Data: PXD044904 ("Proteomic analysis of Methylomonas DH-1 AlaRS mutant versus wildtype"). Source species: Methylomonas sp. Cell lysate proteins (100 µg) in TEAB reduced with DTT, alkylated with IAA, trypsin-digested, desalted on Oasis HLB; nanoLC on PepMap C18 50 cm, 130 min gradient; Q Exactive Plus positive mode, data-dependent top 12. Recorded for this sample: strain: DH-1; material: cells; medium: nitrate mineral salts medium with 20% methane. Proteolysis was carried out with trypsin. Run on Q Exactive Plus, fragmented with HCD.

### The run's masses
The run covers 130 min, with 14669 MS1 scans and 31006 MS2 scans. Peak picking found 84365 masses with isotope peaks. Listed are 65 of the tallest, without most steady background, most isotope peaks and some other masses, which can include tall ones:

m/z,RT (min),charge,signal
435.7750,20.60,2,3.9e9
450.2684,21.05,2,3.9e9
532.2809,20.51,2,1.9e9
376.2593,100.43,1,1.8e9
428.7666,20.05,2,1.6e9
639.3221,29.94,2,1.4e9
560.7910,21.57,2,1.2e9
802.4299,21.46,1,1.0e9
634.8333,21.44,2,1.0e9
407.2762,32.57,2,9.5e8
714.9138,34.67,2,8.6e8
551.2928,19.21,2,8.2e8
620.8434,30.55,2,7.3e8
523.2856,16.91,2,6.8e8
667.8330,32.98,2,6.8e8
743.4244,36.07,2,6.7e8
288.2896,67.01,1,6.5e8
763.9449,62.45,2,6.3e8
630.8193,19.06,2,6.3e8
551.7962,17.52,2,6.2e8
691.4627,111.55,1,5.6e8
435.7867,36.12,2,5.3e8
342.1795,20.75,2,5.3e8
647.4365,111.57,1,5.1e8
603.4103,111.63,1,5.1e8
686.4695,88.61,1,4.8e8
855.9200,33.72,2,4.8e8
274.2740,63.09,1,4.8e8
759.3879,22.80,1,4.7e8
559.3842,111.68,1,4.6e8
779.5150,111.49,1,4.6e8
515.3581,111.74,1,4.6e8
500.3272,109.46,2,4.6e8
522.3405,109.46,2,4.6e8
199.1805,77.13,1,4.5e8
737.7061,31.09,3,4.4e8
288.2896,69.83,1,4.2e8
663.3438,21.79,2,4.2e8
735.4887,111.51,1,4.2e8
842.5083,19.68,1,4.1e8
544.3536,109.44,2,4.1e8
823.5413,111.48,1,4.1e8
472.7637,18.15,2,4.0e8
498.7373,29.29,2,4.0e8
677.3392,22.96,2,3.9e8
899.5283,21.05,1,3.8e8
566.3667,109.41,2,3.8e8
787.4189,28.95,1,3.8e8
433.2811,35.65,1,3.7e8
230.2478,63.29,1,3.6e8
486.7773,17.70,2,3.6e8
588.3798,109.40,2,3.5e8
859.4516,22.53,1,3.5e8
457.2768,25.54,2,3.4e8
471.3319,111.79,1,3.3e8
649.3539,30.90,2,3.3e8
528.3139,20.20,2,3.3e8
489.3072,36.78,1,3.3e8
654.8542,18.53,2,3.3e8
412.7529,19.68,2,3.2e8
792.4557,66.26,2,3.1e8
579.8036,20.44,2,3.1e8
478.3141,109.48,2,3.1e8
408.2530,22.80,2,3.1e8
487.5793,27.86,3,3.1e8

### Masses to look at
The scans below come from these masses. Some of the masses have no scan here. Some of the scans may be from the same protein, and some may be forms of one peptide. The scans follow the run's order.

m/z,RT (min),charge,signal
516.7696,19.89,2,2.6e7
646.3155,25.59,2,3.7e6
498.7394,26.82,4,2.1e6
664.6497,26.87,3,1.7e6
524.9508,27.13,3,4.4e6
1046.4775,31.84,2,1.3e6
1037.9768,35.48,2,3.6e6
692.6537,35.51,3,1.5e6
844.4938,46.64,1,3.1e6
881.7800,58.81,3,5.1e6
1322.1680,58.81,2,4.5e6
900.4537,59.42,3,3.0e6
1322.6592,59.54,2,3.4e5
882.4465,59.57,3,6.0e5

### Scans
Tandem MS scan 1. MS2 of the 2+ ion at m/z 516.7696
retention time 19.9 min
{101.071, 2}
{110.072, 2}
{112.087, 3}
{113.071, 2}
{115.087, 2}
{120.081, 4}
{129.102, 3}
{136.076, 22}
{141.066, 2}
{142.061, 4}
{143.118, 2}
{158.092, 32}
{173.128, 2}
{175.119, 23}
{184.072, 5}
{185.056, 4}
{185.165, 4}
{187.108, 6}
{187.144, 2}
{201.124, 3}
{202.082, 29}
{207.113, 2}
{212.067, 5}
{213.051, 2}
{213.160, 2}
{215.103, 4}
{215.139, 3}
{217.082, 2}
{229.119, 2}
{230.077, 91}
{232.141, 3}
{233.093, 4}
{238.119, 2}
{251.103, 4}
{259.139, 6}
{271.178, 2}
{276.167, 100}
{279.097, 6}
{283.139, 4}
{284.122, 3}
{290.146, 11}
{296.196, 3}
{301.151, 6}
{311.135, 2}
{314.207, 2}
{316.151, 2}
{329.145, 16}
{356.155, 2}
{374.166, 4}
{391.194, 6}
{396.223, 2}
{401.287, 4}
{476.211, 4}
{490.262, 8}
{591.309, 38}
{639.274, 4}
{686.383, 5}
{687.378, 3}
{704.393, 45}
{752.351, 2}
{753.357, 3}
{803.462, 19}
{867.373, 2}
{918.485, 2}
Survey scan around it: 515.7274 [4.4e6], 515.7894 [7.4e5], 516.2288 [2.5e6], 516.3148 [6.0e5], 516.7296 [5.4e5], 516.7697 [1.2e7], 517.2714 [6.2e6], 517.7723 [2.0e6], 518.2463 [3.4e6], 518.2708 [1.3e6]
Plausible peptides: {"[+57.0215]-GDVLTVDTR": 0.80}
Peak labels: 175.12 [y1], 276.17 [y2], 391.19 [y3], 490.26 [y4], 591.31 [y5], 704.39 [y6], 803.46 [y7], 918.49 [y8], 230.08 [b2], 329.15 [b3], 158.09 [y1-NH3], 259.14 [y2-NH3], 374.17 [y3-NH3], 686.38 [y6-H2O], 212.07 [b2-H2O], 311.14 [b3-H2O], 202.08 [a2], 301.15 [a3], 173.13 [internal-TV-CO], 185.17 [internal-VL-CO], 187.11 [internal-DV-CO], 187.14 [internal-LT-CO], 201.12 [internal-TV], 213.16 [internal-VL], 215.10 [internal-DV], 215.14 [internal-LT], 217.08 [internal-DT], 296.20 [internal-VLT-H2O], 314.21 [internal-VLT], 316.15 [internal-TVD], 112.09 [imm(R-NH3)]

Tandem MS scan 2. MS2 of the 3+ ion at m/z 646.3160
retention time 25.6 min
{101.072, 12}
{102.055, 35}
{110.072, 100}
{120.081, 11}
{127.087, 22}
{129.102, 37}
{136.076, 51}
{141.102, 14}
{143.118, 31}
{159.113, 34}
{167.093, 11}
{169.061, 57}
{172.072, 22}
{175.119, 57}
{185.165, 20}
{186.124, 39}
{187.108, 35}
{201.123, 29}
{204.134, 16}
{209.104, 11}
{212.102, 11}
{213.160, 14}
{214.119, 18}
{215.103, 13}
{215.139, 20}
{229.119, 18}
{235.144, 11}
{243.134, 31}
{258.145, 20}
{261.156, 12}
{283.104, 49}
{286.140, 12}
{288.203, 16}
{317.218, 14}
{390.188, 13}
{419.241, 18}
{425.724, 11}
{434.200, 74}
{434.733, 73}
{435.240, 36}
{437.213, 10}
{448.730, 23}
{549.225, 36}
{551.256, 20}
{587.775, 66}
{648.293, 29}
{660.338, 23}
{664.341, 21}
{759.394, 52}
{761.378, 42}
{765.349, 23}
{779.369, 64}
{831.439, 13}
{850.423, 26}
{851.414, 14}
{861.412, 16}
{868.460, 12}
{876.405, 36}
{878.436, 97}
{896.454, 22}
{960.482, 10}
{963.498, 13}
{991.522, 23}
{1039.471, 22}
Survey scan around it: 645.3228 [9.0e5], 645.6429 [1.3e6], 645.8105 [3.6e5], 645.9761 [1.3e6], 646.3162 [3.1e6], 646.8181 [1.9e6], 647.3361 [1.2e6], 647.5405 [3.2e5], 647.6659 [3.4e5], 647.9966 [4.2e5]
Plausible peptides: {"VYRPWGHYDLVDSGDR isolated at M+2": 0.90}
Peak labels: 175.12 [y1], 434.20 [y4], 549.23 [y5], 648.29 [y6], 761.38 [y7], 876.41 [y8], 1039.47 [y9], 419.24 [b3], 759.39 [b6], 896.45 [b7], 448.73 [b7(2+)], 587.78 [b9(2+)], 878.44 [b7-H2O], 235.14 [a2], 868.46 [a7], 110.07 [imm(H)], 136.08 [imm(Y)]

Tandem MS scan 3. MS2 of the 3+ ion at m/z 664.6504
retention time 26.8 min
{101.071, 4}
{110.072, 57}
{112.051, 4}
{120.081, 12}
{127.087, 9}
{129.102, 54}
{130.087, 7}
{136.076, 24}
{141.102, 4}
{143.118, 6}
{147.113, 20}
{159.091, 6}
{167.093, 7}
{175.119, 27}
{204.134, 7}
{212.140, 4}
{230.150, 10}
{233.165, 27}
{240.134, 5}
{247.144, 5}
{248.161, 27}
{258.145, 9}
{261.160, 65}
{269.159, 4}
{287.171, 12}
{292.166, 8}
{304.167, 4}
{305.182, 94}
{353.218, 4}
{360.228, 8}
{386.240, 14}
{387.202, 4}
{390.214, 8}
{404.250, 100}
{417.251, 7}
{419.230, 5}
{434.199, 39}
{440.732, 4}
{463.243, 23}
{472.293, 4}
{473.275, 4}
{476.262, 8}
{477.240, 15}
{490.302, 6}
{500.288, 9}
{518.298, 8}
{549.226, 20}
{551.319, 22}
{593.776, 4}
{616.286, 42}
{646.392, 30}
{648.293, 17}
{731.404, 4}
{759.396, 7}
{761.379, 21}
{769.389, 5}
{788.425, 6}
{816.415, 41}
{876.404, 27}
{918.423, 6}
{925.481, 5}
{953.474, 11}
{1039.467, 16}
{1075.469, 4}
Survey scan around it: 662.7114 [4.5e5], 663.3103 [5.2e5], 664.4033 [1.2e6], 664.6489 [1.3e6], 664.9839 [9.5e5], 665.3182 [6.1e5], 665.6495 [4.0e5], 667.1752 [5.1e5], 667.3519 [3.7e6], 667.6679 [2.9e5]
Plausible peptides: {"[+57.0215]-VYRPWGHYDLVDSGDR": 0.85}
Peak labels: 175.12 [y1], 434.20 [y4], 549.23 [y5], 648.29 [y6], 761.38 [y7], 876.40 [y8], 1039.47 [y9], 918.42 [y15(2+)], 476.26 [b3], 759.40 [b5], 816.42 [b6], 953.47 [b7], 477.24 [b7(2+)], 616.29 [b9(2+)], 129.10 [a1], 292.17 [a2], 788.43 [a6], 925.48 [a7], 110.07 [imm(H)], 136.08 [imm(Y)], 159.09 [imm(W)]

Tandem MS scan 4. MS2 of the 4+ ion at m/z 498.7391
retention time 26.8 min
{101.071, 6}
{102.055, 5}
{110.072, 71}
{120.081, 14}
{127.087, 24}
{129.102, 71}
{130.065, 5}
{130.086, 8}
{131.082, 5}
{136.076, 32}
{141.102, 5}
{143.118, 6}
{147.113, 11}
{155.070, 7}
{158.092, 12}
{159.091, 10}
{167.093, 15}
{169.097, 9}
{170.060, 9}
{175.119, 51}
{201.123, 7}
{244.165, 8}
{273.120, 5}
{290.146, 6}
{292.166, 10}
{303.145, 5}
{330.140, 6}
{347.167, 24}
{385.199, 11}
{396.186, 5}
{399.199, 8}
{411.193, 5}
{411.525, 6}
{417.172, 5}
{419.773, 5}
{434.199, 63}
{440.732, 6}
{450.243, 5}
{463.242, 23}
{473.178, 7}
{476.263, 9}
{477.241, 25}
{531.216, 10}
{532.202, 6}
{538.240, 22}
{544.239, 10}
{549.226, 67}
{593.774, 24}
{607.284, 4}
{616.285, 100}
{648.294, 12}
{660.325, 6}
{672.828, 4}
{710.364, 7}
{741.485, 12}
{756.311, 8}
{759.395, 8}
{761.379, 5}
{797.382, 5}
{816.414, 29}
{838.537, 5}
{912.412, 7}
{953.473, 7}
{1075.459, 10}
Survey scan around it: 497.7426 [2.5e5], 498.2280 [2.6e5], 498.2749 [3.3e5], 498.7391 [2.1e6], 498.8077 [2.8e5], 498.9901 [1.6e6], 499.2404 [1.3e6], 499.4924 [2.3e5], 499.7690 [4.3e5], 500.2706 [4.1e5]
Same neutral mass as scan 3, at another charge and at about the same time. The peaks in common include that scan's b7, b7(2+), b9(2+), y1, y4, y5, y6 and y7.
Plausible peptides: {"[+57.0215]-VYRPWGHYDLVDSGDR": 0.70}
Peak labels: 175.12 [y1], 290.15 [y2], 347.17 [y3], 434.20 [y4], 549.23 [y5], 648.29 [y6], 761.38 [y7], 476.26 [b3], 759.40 [b5], 816.41 [b6], 953.47 [b7], 477.24 [b7(2+)], 616.29 [b9(2+)], 411.19 [b9(3+)], 672.83 [b10(2+)], 158.09 [y1-NH3], 273.12 [y2-NH3], 330.14 [y3-NH3], 417.17 [y4-NH3], 531.22 [y5-H2O], 532.20 [y5-NH3], 607.28 [b9-H2O(2+)], 129.10 [a1], 292.17 [a2], 473.18 [internal-GHYD], 756.31 [internal-PWGHYD], 110.07 [imm(H)], 136.08 [imm(Y)], 159.09 [imm(W)], 411.53 [b9(3+) M+1]

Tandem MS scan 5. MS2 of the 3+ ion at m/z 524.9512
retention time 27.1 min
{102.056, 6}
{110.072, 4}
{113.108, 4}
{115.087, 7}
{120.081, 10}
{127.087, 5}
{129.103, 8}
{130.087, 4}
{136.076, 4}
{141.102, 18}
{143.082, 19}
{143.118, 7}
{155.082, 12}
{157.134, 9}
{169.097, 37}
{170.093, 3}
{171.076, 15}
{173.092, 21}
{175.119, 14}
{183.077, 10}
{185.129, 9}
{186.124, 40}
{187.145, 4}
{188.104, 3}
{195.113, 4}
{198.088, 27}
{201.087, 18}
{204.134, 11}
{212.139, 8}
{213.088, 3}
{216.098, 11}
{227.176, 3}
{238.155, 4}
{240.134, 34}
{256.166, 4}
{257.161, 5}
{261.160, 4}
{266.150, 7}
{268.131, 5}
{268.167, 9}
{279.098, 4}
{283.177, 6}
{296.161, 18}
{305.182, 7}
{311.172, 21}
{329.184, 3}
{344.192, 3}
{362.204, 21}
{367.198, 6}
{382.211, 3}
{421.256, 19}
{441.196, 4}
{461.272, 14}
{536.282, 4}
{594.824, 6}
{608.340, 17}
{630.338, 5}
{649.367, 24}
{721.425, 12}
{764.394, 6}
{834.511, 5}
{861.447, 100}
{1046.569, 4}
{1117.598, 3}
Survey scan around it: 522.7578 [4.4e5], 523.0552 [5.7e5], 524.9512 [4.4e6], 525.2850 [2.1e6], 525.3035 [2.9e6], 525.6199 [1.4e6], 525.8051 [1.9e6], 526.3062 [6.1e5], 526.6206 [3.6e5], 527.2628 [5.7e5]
Plausible peptides: {"EALAAAK[+57.0215]PDLDFVR": 0.90}
Peak labels: 175.12 [y1], 421.26 [y3], 536.28 [y4], 649.37 [y5], 764.39 [y6], 861.45 [y7], 1046.57 [y8], 1117.60 [y9], 594.82 [y10(2+)], 630.34 [y11(2+)], 201.09 [b2], 257.16 [y2-NH3], 183.08 [b2-H2O], 296.16 [b3-H2O], 367.20 [b4-H2O], 102.06 [a1], 173.09 [a2], 256.17 [internal-ALA], 441.20 [internal-PDLD], 120.08 [imm(F)]

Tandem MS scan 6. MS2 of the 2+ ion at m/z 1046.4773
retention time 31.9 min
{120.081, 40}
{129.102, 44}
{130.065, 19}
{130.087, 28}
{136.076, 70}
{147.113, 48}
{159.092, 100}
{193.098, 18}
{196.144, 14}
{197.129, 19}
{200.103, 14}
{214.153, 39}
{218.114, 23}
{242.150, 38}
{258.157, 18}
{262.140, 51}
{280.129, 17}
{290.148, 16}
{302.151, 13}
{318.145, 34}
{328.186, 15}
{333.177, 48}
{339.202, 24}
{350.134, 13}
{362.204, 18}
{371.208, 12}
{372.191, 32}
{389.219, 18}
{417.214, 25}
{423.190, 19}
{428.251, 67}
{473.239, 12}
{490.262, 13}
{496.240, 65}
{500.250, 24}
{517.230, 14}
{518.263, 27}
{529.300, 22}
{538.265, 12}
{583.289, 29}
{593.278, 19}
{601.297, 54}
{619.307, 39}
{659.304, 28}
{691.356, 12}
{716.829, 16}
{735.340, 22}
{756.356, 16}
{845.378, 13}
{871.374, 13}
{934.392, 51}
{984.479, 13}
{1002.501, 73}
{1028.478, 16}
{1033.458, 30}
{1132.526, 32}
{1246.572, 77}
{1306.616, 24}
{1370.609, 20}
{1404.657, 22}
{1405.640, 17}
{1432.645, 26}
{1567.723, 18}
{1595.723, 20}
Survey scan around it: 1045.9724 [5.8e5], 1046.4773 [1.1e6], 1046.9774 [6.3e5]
Plausible peptides: {"QIFATC[+57.0215]PSDSIDYAVM[+15.9949]EK isolated at M+1": 0.90}
Peak labels: 147.11 [y1], 423.19 [y3], 756.36 [y6], 871.37 [y7], 984.48 [y8], 1370.61 [y12], 242.15 [b2], 389.22 [b3], 129.10 [y1-H2O], 130.09 [y1-NH3], 529.30 [y5-CH4SO], 1306.62 [y12-CH4SO], 371.21 [b3-H2O], 372.19 [b3-NH3], 214.15 [a2], 350.13 [internal-DYA], 120.08 [imm(F)], 136.08 [imm(Y)]

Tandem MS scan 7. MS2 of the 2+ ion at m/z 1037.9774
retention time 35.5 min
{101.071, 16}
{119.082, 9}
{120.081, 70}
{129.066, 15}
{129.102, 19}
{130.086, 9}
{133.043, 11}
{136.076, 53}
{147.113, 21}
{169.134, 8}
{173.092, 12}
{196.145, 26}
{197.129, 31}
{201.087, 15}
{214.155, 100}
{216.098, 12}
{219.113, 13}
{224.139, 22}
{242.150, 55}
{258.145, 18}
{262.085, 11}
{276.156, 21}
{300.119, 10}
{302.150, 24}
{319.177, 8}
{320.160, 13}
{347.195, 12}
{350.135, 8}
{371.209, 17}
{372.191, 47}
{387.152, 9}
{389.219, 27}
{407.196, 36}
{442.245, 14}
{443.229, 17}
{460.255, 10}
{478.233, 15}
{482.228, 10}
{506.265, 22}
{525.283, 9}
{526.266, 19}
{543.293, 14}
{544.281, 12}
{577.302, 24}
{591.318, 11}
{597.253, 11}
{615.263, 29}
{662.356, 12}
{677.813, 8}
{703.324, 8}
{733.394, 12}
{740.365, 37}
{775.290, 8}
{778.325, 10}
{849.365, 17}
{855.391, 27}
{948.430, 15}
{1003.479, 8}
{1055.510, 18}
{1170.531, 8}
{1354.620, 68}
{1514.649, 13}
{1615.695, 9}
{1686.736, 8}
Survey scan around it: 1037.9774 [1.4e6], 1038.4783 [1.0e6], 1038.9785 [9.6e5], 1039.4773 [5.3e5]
Plausible peptides: {"QIFATC[+57.0215]PSDSIDYAVMEK": 0.99}
Peak labels: 147.11 [y1], 276.16 [y2], 407.20 [y3], 506.27 [y4], 577.30 [y5], 740.37 [y6], 855.39 [y7], 1055.51 [y9], 1170.53 [y10], 1354.62 [y12], 677.81 [y12(2+)], 1514.65 [y13], 1615.70 [y14], 1686.74 [y15], 242.15 [b2], 389.22 [b3], 460.26 [b4], 129.10 [y1-H2O], 130.09 [y1-NH3], 258.15 [y2-H2O], 224.14 [b2-H2O], 371.21 [b3-H2O], 372.19 [b3-NH3], 442.25 [b4-H2O], 443.23 [b4-NH3], 543.29 [b5-H2O], 544.28 [b5-NH3], 703.32 [b6-H2O], 101.07 [a1], 214.16 [a2], 173.09 [internal-AT], 219.11 [internal-FA], 262.09 [internal-TC[+57.0215]], 300.12 [internal-PSD], 302.15 [internal-FAT-H2O], 320.16 [internal-FAT], 350.14 [internal-DYA], 387.15 [internal-PSDS], 615.26 [internal-PSDSID], 120.08 [imm(F)], 133.04 [imm(C(cam))], 136.08 [imm(Y)]

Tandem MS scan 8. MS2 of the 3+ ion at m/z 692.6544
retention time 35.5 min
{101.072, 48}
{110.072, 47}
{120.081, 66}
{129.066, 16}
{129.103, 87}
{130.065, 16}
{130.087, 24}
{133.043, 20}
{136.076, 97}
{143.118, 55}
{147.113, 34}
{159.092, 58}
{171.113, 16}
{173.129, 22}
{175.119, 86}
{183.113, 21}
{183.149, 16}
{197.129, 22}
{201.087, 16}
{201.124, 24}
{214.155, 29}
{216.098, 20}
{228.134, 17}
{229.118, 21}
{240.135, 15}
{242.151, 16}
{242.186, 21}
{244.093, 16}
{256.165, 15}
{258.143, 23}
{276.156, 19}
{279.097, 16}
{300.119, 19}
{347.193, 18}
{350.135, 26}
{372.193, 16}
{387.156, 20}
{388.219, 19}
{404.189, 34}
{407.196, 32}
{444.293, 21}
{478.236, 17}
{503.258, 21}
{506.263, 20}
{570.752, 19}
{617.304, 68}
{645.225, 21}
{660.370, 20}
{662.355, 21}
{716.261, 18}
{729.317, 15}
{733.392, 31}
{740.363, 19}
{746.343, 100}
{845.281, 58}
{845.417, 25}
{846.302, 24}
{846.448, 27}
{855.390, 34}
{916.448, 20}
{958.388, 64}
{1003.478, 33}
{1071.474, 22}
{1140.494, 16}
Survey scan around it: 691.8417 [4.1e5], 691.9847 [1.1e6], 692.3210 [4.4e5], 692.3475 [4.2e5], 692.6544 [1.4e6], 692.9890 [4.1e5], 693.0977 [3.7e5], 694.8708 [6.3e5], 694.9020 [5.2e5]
Plausible peptides: {"QIFATC[+57.0215]PSDSIDYAVMEK isolated at M+1": 0.90}
Peak labels: 147.11 [y1], 276.16 [y2], 407.20 [y3], 506.26 [y4], 740.36 [y6], 855.39 [y7], 242.15 [b2], 129.10 [y1-H2O], 130.09 [y1-NH3], 258.14 [y2-H2O], 372.19 [b3-NH3], 101.07 [a1], 214.16 [a2], 300.12 [internal-PSD], 350.14 [internal-DYA], 120.08 [imm(F)], 133.04 [imm(C(cam))], 136.08 [imm(Y)]

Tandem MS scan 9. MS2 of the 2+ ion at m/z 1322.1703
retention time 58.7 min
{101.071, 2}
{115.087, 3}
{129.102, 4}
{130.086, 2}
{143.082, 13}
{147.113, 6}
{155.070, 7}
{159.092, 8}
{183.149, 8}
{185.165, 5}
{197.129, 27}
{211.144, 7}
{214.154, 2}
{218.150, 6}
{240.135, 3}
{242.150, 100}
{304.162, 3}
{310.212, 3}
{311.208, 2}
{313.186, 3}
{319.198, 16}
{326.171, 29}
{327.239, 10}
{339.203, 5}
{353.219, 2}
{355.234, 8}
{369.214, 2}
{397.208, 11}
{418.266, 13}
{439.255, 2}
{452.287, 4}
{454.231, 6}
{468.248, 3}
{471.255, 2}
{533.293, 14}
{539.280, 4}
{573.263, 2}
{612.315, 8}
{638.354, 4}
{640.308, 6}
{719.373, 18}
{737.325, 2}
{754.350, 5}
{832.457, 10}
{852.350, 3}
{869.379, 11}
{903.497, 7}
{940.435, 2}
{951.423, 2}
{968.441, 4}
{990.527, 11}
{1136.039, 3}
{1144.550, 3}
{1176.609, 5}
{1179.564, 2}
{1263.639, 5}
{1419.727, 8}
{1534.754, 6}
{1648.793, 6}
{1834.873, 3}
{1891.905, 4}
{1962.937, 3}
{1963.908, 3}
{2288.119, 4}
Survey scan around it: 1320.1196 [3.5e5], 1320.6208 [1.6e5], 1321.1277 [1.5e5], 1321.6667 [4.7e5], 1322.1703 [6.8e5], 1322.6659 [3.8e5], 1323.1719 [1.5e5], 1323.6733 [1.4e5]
Plausible peptides: {"AAVIPLDAGWNDVGSWSALWDVTAK isolated at M+1": 0.99}
Peak labels: 147.11 [y1], 218.15 [y2], 319.20 [y3], 418.27 [y4], 533.29 [y5], 719.37 [y6], 832.46 [y7], 903.50 [y8], 990.53 [y9], 1176.61 [y10], 1263.64 [y11], 1419.73 [y13], 1534.75 [y14], 1648.79 [y15], 1834.87 [y16], 1891.91 [y17], 1962.94 [y18], 2288.12 [y21], 1144.55 [y21(2+)], 143.08 [b2], 242.15 [b3], 355.23 [b4], 452.29 [b5], 129.10 [y1-H2O], 130.09 [y1-NH3], 1136.04 [y21-NH3(2+)], 115.09 [a2], 214.15 [a3], 327.24 [a4], 183.15 [internal-IP-CO], 211.14 [internal-IP], 310.21 [internal-VIP], 326.17 [internal-PLD], 397.21 [internal-PLDA], 439.26 [internal-IPLD], 454.23 [internal-PLDAG], 640.31 [internal-PLDAGW], 159.09 [imm(W)]

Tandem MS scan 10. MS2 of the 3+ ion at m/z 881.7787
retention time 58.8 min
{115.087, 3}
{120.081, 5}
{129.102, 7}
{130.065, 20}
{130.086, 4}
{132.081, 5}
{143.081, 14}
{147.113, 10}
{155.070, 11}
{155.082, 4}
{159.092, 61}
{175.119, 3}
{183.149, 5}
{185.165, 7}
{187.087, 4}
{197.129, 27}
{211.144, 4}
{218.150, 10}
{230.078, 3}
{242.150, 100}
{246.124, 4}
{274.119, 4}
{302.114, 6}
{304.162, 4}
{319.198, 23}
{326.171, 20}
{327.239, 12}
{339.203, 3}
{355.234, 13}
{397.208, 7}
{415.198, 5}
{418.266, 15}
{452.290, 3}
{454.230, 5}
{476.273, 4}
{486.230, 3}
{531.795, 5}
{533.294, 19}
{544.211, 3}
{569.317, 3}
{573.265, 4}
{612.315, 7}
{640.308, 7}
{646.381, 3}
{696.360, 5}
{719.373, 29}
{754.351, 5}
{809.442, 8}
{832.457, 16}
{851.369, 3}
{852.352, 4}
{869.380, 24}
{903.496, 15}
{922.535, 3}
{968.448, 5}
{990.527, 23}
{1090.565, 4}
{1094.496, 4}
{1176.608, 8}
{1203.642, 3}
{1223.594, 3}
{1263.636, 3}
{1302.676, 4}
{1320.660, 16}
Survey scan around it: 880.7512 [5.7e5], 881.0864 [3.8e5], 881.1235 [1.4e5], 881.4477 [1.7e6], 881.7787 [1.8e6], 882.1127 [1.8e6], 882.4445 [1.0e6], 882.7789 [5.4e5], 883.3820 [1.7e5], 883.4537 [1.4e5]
Plausible peptides: {"AAVIPLDAGWNDVGSWSALWDVTAK isolated at M+1": 0.98}
Peak labels: 147.11 [y1], 218.15 [y2], 319.20 [y3], 418.27 [y4], 533.29 [y5], 719.37 [y6], 832.46 [y7], 903.50 [y8], 990.53 [y9], 1176.61 [y10], 1263.64 [y11], 1320.66 [y12], 143.08 [b2], 242.15 [b3], 355.23 [b4], 452.29 [b5], 129.10 [y1-H2O], 130.09 [y1-NH3], 1090.57 [b11-H2O], 115.09 [a2], 327.24 [a4], 183.15 [internal-IP-CO], 211.14 [internal-IP], 230.08 [internal-ND], 246.12 [internal-SW-CO], 274.12 [internal-SW], 302.11 [internal-WD], 326.17 [internal-PLD], 397.21 [internal-PLDA], 415.20 [internal-LWD], 454.23 [internal-PLDAG], 640.31 [internal-PLDAGW], 159.09 [imm(W)]

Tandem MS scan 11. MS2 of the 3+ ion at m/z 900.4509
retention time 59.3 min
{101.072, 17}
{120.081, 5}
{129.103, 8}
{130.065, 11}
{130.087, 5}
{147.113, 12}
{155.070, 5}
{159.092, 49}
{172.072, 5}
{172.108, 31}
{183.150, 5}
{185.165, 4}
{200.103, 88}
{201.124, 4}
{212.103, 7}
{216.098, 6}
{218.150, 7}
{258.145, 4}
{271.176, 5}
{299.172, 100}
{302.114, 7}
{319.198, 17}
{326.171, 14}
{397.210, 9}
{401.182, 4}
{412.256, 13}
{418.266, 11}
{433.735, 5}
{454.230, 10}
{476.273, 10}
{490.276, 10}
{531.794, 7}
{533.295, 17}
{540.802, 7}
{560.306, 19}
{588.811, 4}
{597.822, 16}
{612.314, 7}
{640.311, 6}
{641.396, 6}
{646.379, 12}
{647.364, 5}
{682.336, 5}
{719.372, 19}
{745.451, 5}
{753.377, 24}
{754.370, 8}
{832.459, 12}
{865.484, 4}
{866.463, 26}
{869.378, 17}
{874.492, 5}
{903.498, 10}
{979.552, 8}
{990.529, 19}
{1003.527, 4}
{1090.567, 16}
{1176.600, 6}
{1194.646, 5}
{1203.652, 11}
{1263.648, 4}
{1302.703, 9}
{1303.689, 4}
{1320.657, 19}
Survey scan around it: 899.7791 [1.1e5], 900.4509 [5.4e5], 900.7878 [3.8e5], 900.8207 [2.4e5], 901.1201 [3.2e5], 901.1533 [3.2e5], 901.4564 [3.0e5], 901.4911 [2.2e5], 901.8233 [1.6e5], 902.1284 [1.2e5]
Plausible peptides: {"[+57.0215]-AAVIPLDAGWNDVGSWSALWDVTAK": 0.75}
Peak labels: 147.11 [y1], 218.15 [y2], 319.20 [y3], 418.27 [y4], 533.30 [y5], 719.37 [y6], 832.46 [y7], 903.50 [y8], 990.53 [y9], 1176.60 [y10], 588.81 [y10(2+)], 1263.65 [y11], 1320.66 [y12], 200.10 [b2], 299.17 [b3], 412.26 [b4], 865.48 [b9], 129.10 [y1-H2O], 130.09 [y1-NH3], 201.12 [y2-NH3], 258.15 [y5-H2O(2+)], 101.07 [a1], 172.11 [a2], 271.18 [a3], 302.11 [internal-WD], 326.17 [internal-PLD], 397.21 [internal-PLDA], 401.18 [internal-WDV], 454.23 [internal-PLDAG], 640.31 [internal-PLDAGW], 159.09 [imm(W)]

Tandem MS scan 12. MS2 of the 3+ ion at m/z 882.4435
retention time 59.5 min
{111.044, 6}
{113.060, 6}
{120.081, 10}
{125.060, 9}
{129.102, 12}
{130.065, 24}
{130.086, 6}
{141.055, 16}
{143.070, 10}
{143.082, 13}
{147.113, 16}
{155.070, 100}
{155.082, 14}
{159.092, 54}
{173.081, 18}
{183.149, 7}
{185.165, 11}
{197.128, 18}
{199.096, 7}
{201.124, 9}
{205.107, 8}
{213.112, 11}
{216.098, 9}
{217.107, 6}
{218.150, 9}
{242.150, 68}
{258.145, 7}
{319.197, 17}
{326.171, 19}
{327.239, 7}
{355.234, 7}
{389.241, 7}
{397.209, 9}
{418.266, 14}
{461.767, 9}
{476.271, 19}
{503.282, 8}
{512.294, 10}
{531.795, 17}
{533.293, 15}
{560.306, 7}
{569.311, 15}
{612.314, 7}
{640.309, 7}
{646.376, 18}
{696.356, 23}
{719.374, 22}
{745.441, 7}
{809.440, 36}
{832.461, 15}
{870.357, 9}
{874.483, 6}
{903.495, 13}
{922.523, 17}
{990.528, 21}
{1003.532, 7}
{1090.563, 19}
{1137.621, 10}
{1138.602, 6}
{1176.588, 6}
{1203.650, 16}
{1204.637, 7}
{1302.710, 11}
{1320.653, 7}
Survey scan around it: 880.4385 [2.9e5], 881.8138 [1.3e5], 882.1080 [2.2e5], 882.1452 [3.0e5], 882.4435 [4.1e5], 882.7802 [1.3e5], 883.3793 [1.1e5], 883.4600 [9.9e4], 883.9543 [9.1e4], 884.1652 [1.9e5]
Plausible peptides: {"AAVIPLDAGWN[+0.9840]DVGSWSALWDVTAK isolated at M+2": 0.85}
Peak labels: 147.11 [y1], 218.15 [y2], 319.20 [y3], 418.27 [y4], 533.29 [y5], 719.37 [y6], 832.46 [y7], 903.50 [y8], 990.53 [y9], 1320.65 [y12], 143.08 [b2], 242.15 [b3], 355.23 [b4], 129.10 [y1-H2O], 130.09 [y1-NH3], 201.12 [y2-NH3], 258.15 [y5-H2O(2+)], 327.24 [a4], 326.17 [internal-PLD], 397.21 [internal-PLDA], 640.31 [internal-PLDAGW], 159.09 [imm(W)]

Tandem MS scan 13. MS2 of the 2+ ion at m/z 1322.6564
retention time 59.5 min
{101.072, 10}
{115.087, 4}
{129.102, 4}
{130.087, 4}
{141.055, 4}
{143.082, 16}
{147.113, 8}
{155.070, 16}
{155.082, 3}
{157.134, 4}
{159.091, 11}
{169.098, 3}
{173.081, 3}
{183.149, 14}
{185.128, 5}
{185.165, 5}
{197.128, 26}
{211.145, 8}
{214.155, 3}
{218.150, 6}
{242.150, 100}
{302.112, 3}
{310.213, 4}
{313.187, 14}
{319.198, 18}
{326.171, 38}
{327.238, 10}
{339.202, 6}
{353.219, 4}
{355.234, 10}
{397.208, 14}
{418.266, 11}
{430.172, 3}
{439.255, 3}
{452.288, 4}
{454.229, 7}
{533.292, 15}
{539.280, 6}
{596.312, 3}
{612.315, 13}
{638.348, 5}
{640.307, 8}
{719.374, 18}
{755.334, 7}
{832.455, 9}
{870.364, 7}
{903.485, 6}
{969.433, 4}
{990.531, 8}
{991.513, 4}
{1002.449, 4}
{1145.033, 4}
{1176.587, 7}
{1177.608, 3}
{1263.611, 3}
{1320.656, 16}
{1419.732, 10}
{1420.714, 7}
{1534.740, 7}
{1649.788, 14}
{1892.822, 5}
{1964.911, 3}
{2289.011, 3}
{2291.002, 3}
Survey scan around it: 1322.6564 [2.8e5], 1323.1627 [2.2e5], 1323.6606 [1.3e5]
Plausible peptides: {"AAVIPLDAGWN[+0.9840]DVGSWSALWDVTAK isolated at M+1": 0.90}
Peak labels: 147.11 [y1], 218.15 [y2], 319.20 [y3], 418.27 [y4], 533.29 [y5], 719.37 [y6], 832.46 [y7], 903.49 [y8], 990.53 [y9], 1320.66 [y12], 1419.73 [y13], 1534.74 [y14], 1649.79 [y15], 1145.03 [y21(2+)], 143.08 [b2], 242.15 [b3], 355.23 [b4], 452.29 [b5], 129.10 [y1-H2O], 130.09 [y1-NH3], 115.09 [a2], 214.16 [a3], 327.24 [a4], 157.13 [internal-AL-CO], 183.15 [internal-IP-CO], 185.13 [internal-AL], 211.15 [internal-IP], 302.11 [internal-WN[+0.9840]], 310.21 [internal-VIP], 326.17 [internal-PLD], 397.21 [internal-PLDA], 430.17 [internal-DAGW], 439.26 [internal-IPLD], 454.23 [internal-PLDAG], 640.31 [internal-PLDAGW], 159.09 [imm(W)]

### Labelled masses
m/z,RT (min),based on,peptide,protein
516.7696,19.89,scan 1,[+57.0215]-GDVLTVDTR (uncertain),"cpsB, if the peptide is right"
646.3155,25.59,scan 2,VYRPWGHYDLVDSGDR isolated at M+2,cpsB
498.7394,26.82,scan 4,[+57.0215]-VYRPWGHYDLVDSGDR (uncertain),"cpsB, if the peptide is right"
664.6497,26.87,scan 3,[+57.0215]-VYRPWGHYDLVDSGDR,cpsB
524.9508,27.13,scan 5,EALAAAK[+57.0215]PDLDFVR,cpsB
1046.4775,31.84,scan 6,QIFATC[+57.0215]PSDSIDYAVM[+15.9949]EK isolated at M+1,cpsB
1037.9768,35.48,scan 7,QIFATC[+57.0215]PSDSIDYAVMEK,cpsB
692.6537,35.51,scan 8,QIFATC[+57.0215]PSDSIDYAVMEK isolated at M+1,cpsB
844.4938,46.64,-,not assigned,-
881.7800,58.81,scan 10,AAVIPLDAGWNDVGSWSALWDVTAK isolated at M+1,cpsB
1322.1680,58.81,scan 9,AAVIPLDAGWNDVGSWSALWDVTAK isolated at M+1,cpsB
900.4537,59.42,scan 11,[+57.0215]-AAVIPLDAGWNDVGSWSALWDVTAK (uncertain),"cpsB, if the peptide is right"
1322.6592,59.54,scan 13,AAVIPLDAGWN[+0.9840]DVGSWSALWDVTAK isolated at M+1,cpsB
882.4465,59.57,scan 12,AAVIPLDAGWN[+0.9840]DVGSWSALWDVTAK isolated at M+2,cpsB

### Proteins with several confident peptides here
- Scans 2, 3, 5, 6, 7, 8, 9, 10, 12 and 13: 4 peptides of mannose-1-phosphate guanylyltransferase (cpsB, A0A291IJJ0, Methylomonas koyamae). These scans cover residues 218-231, 235-252, 256-280 and 357-372 of its 466 residues. Scans 1, 4 and 11 may belong here too.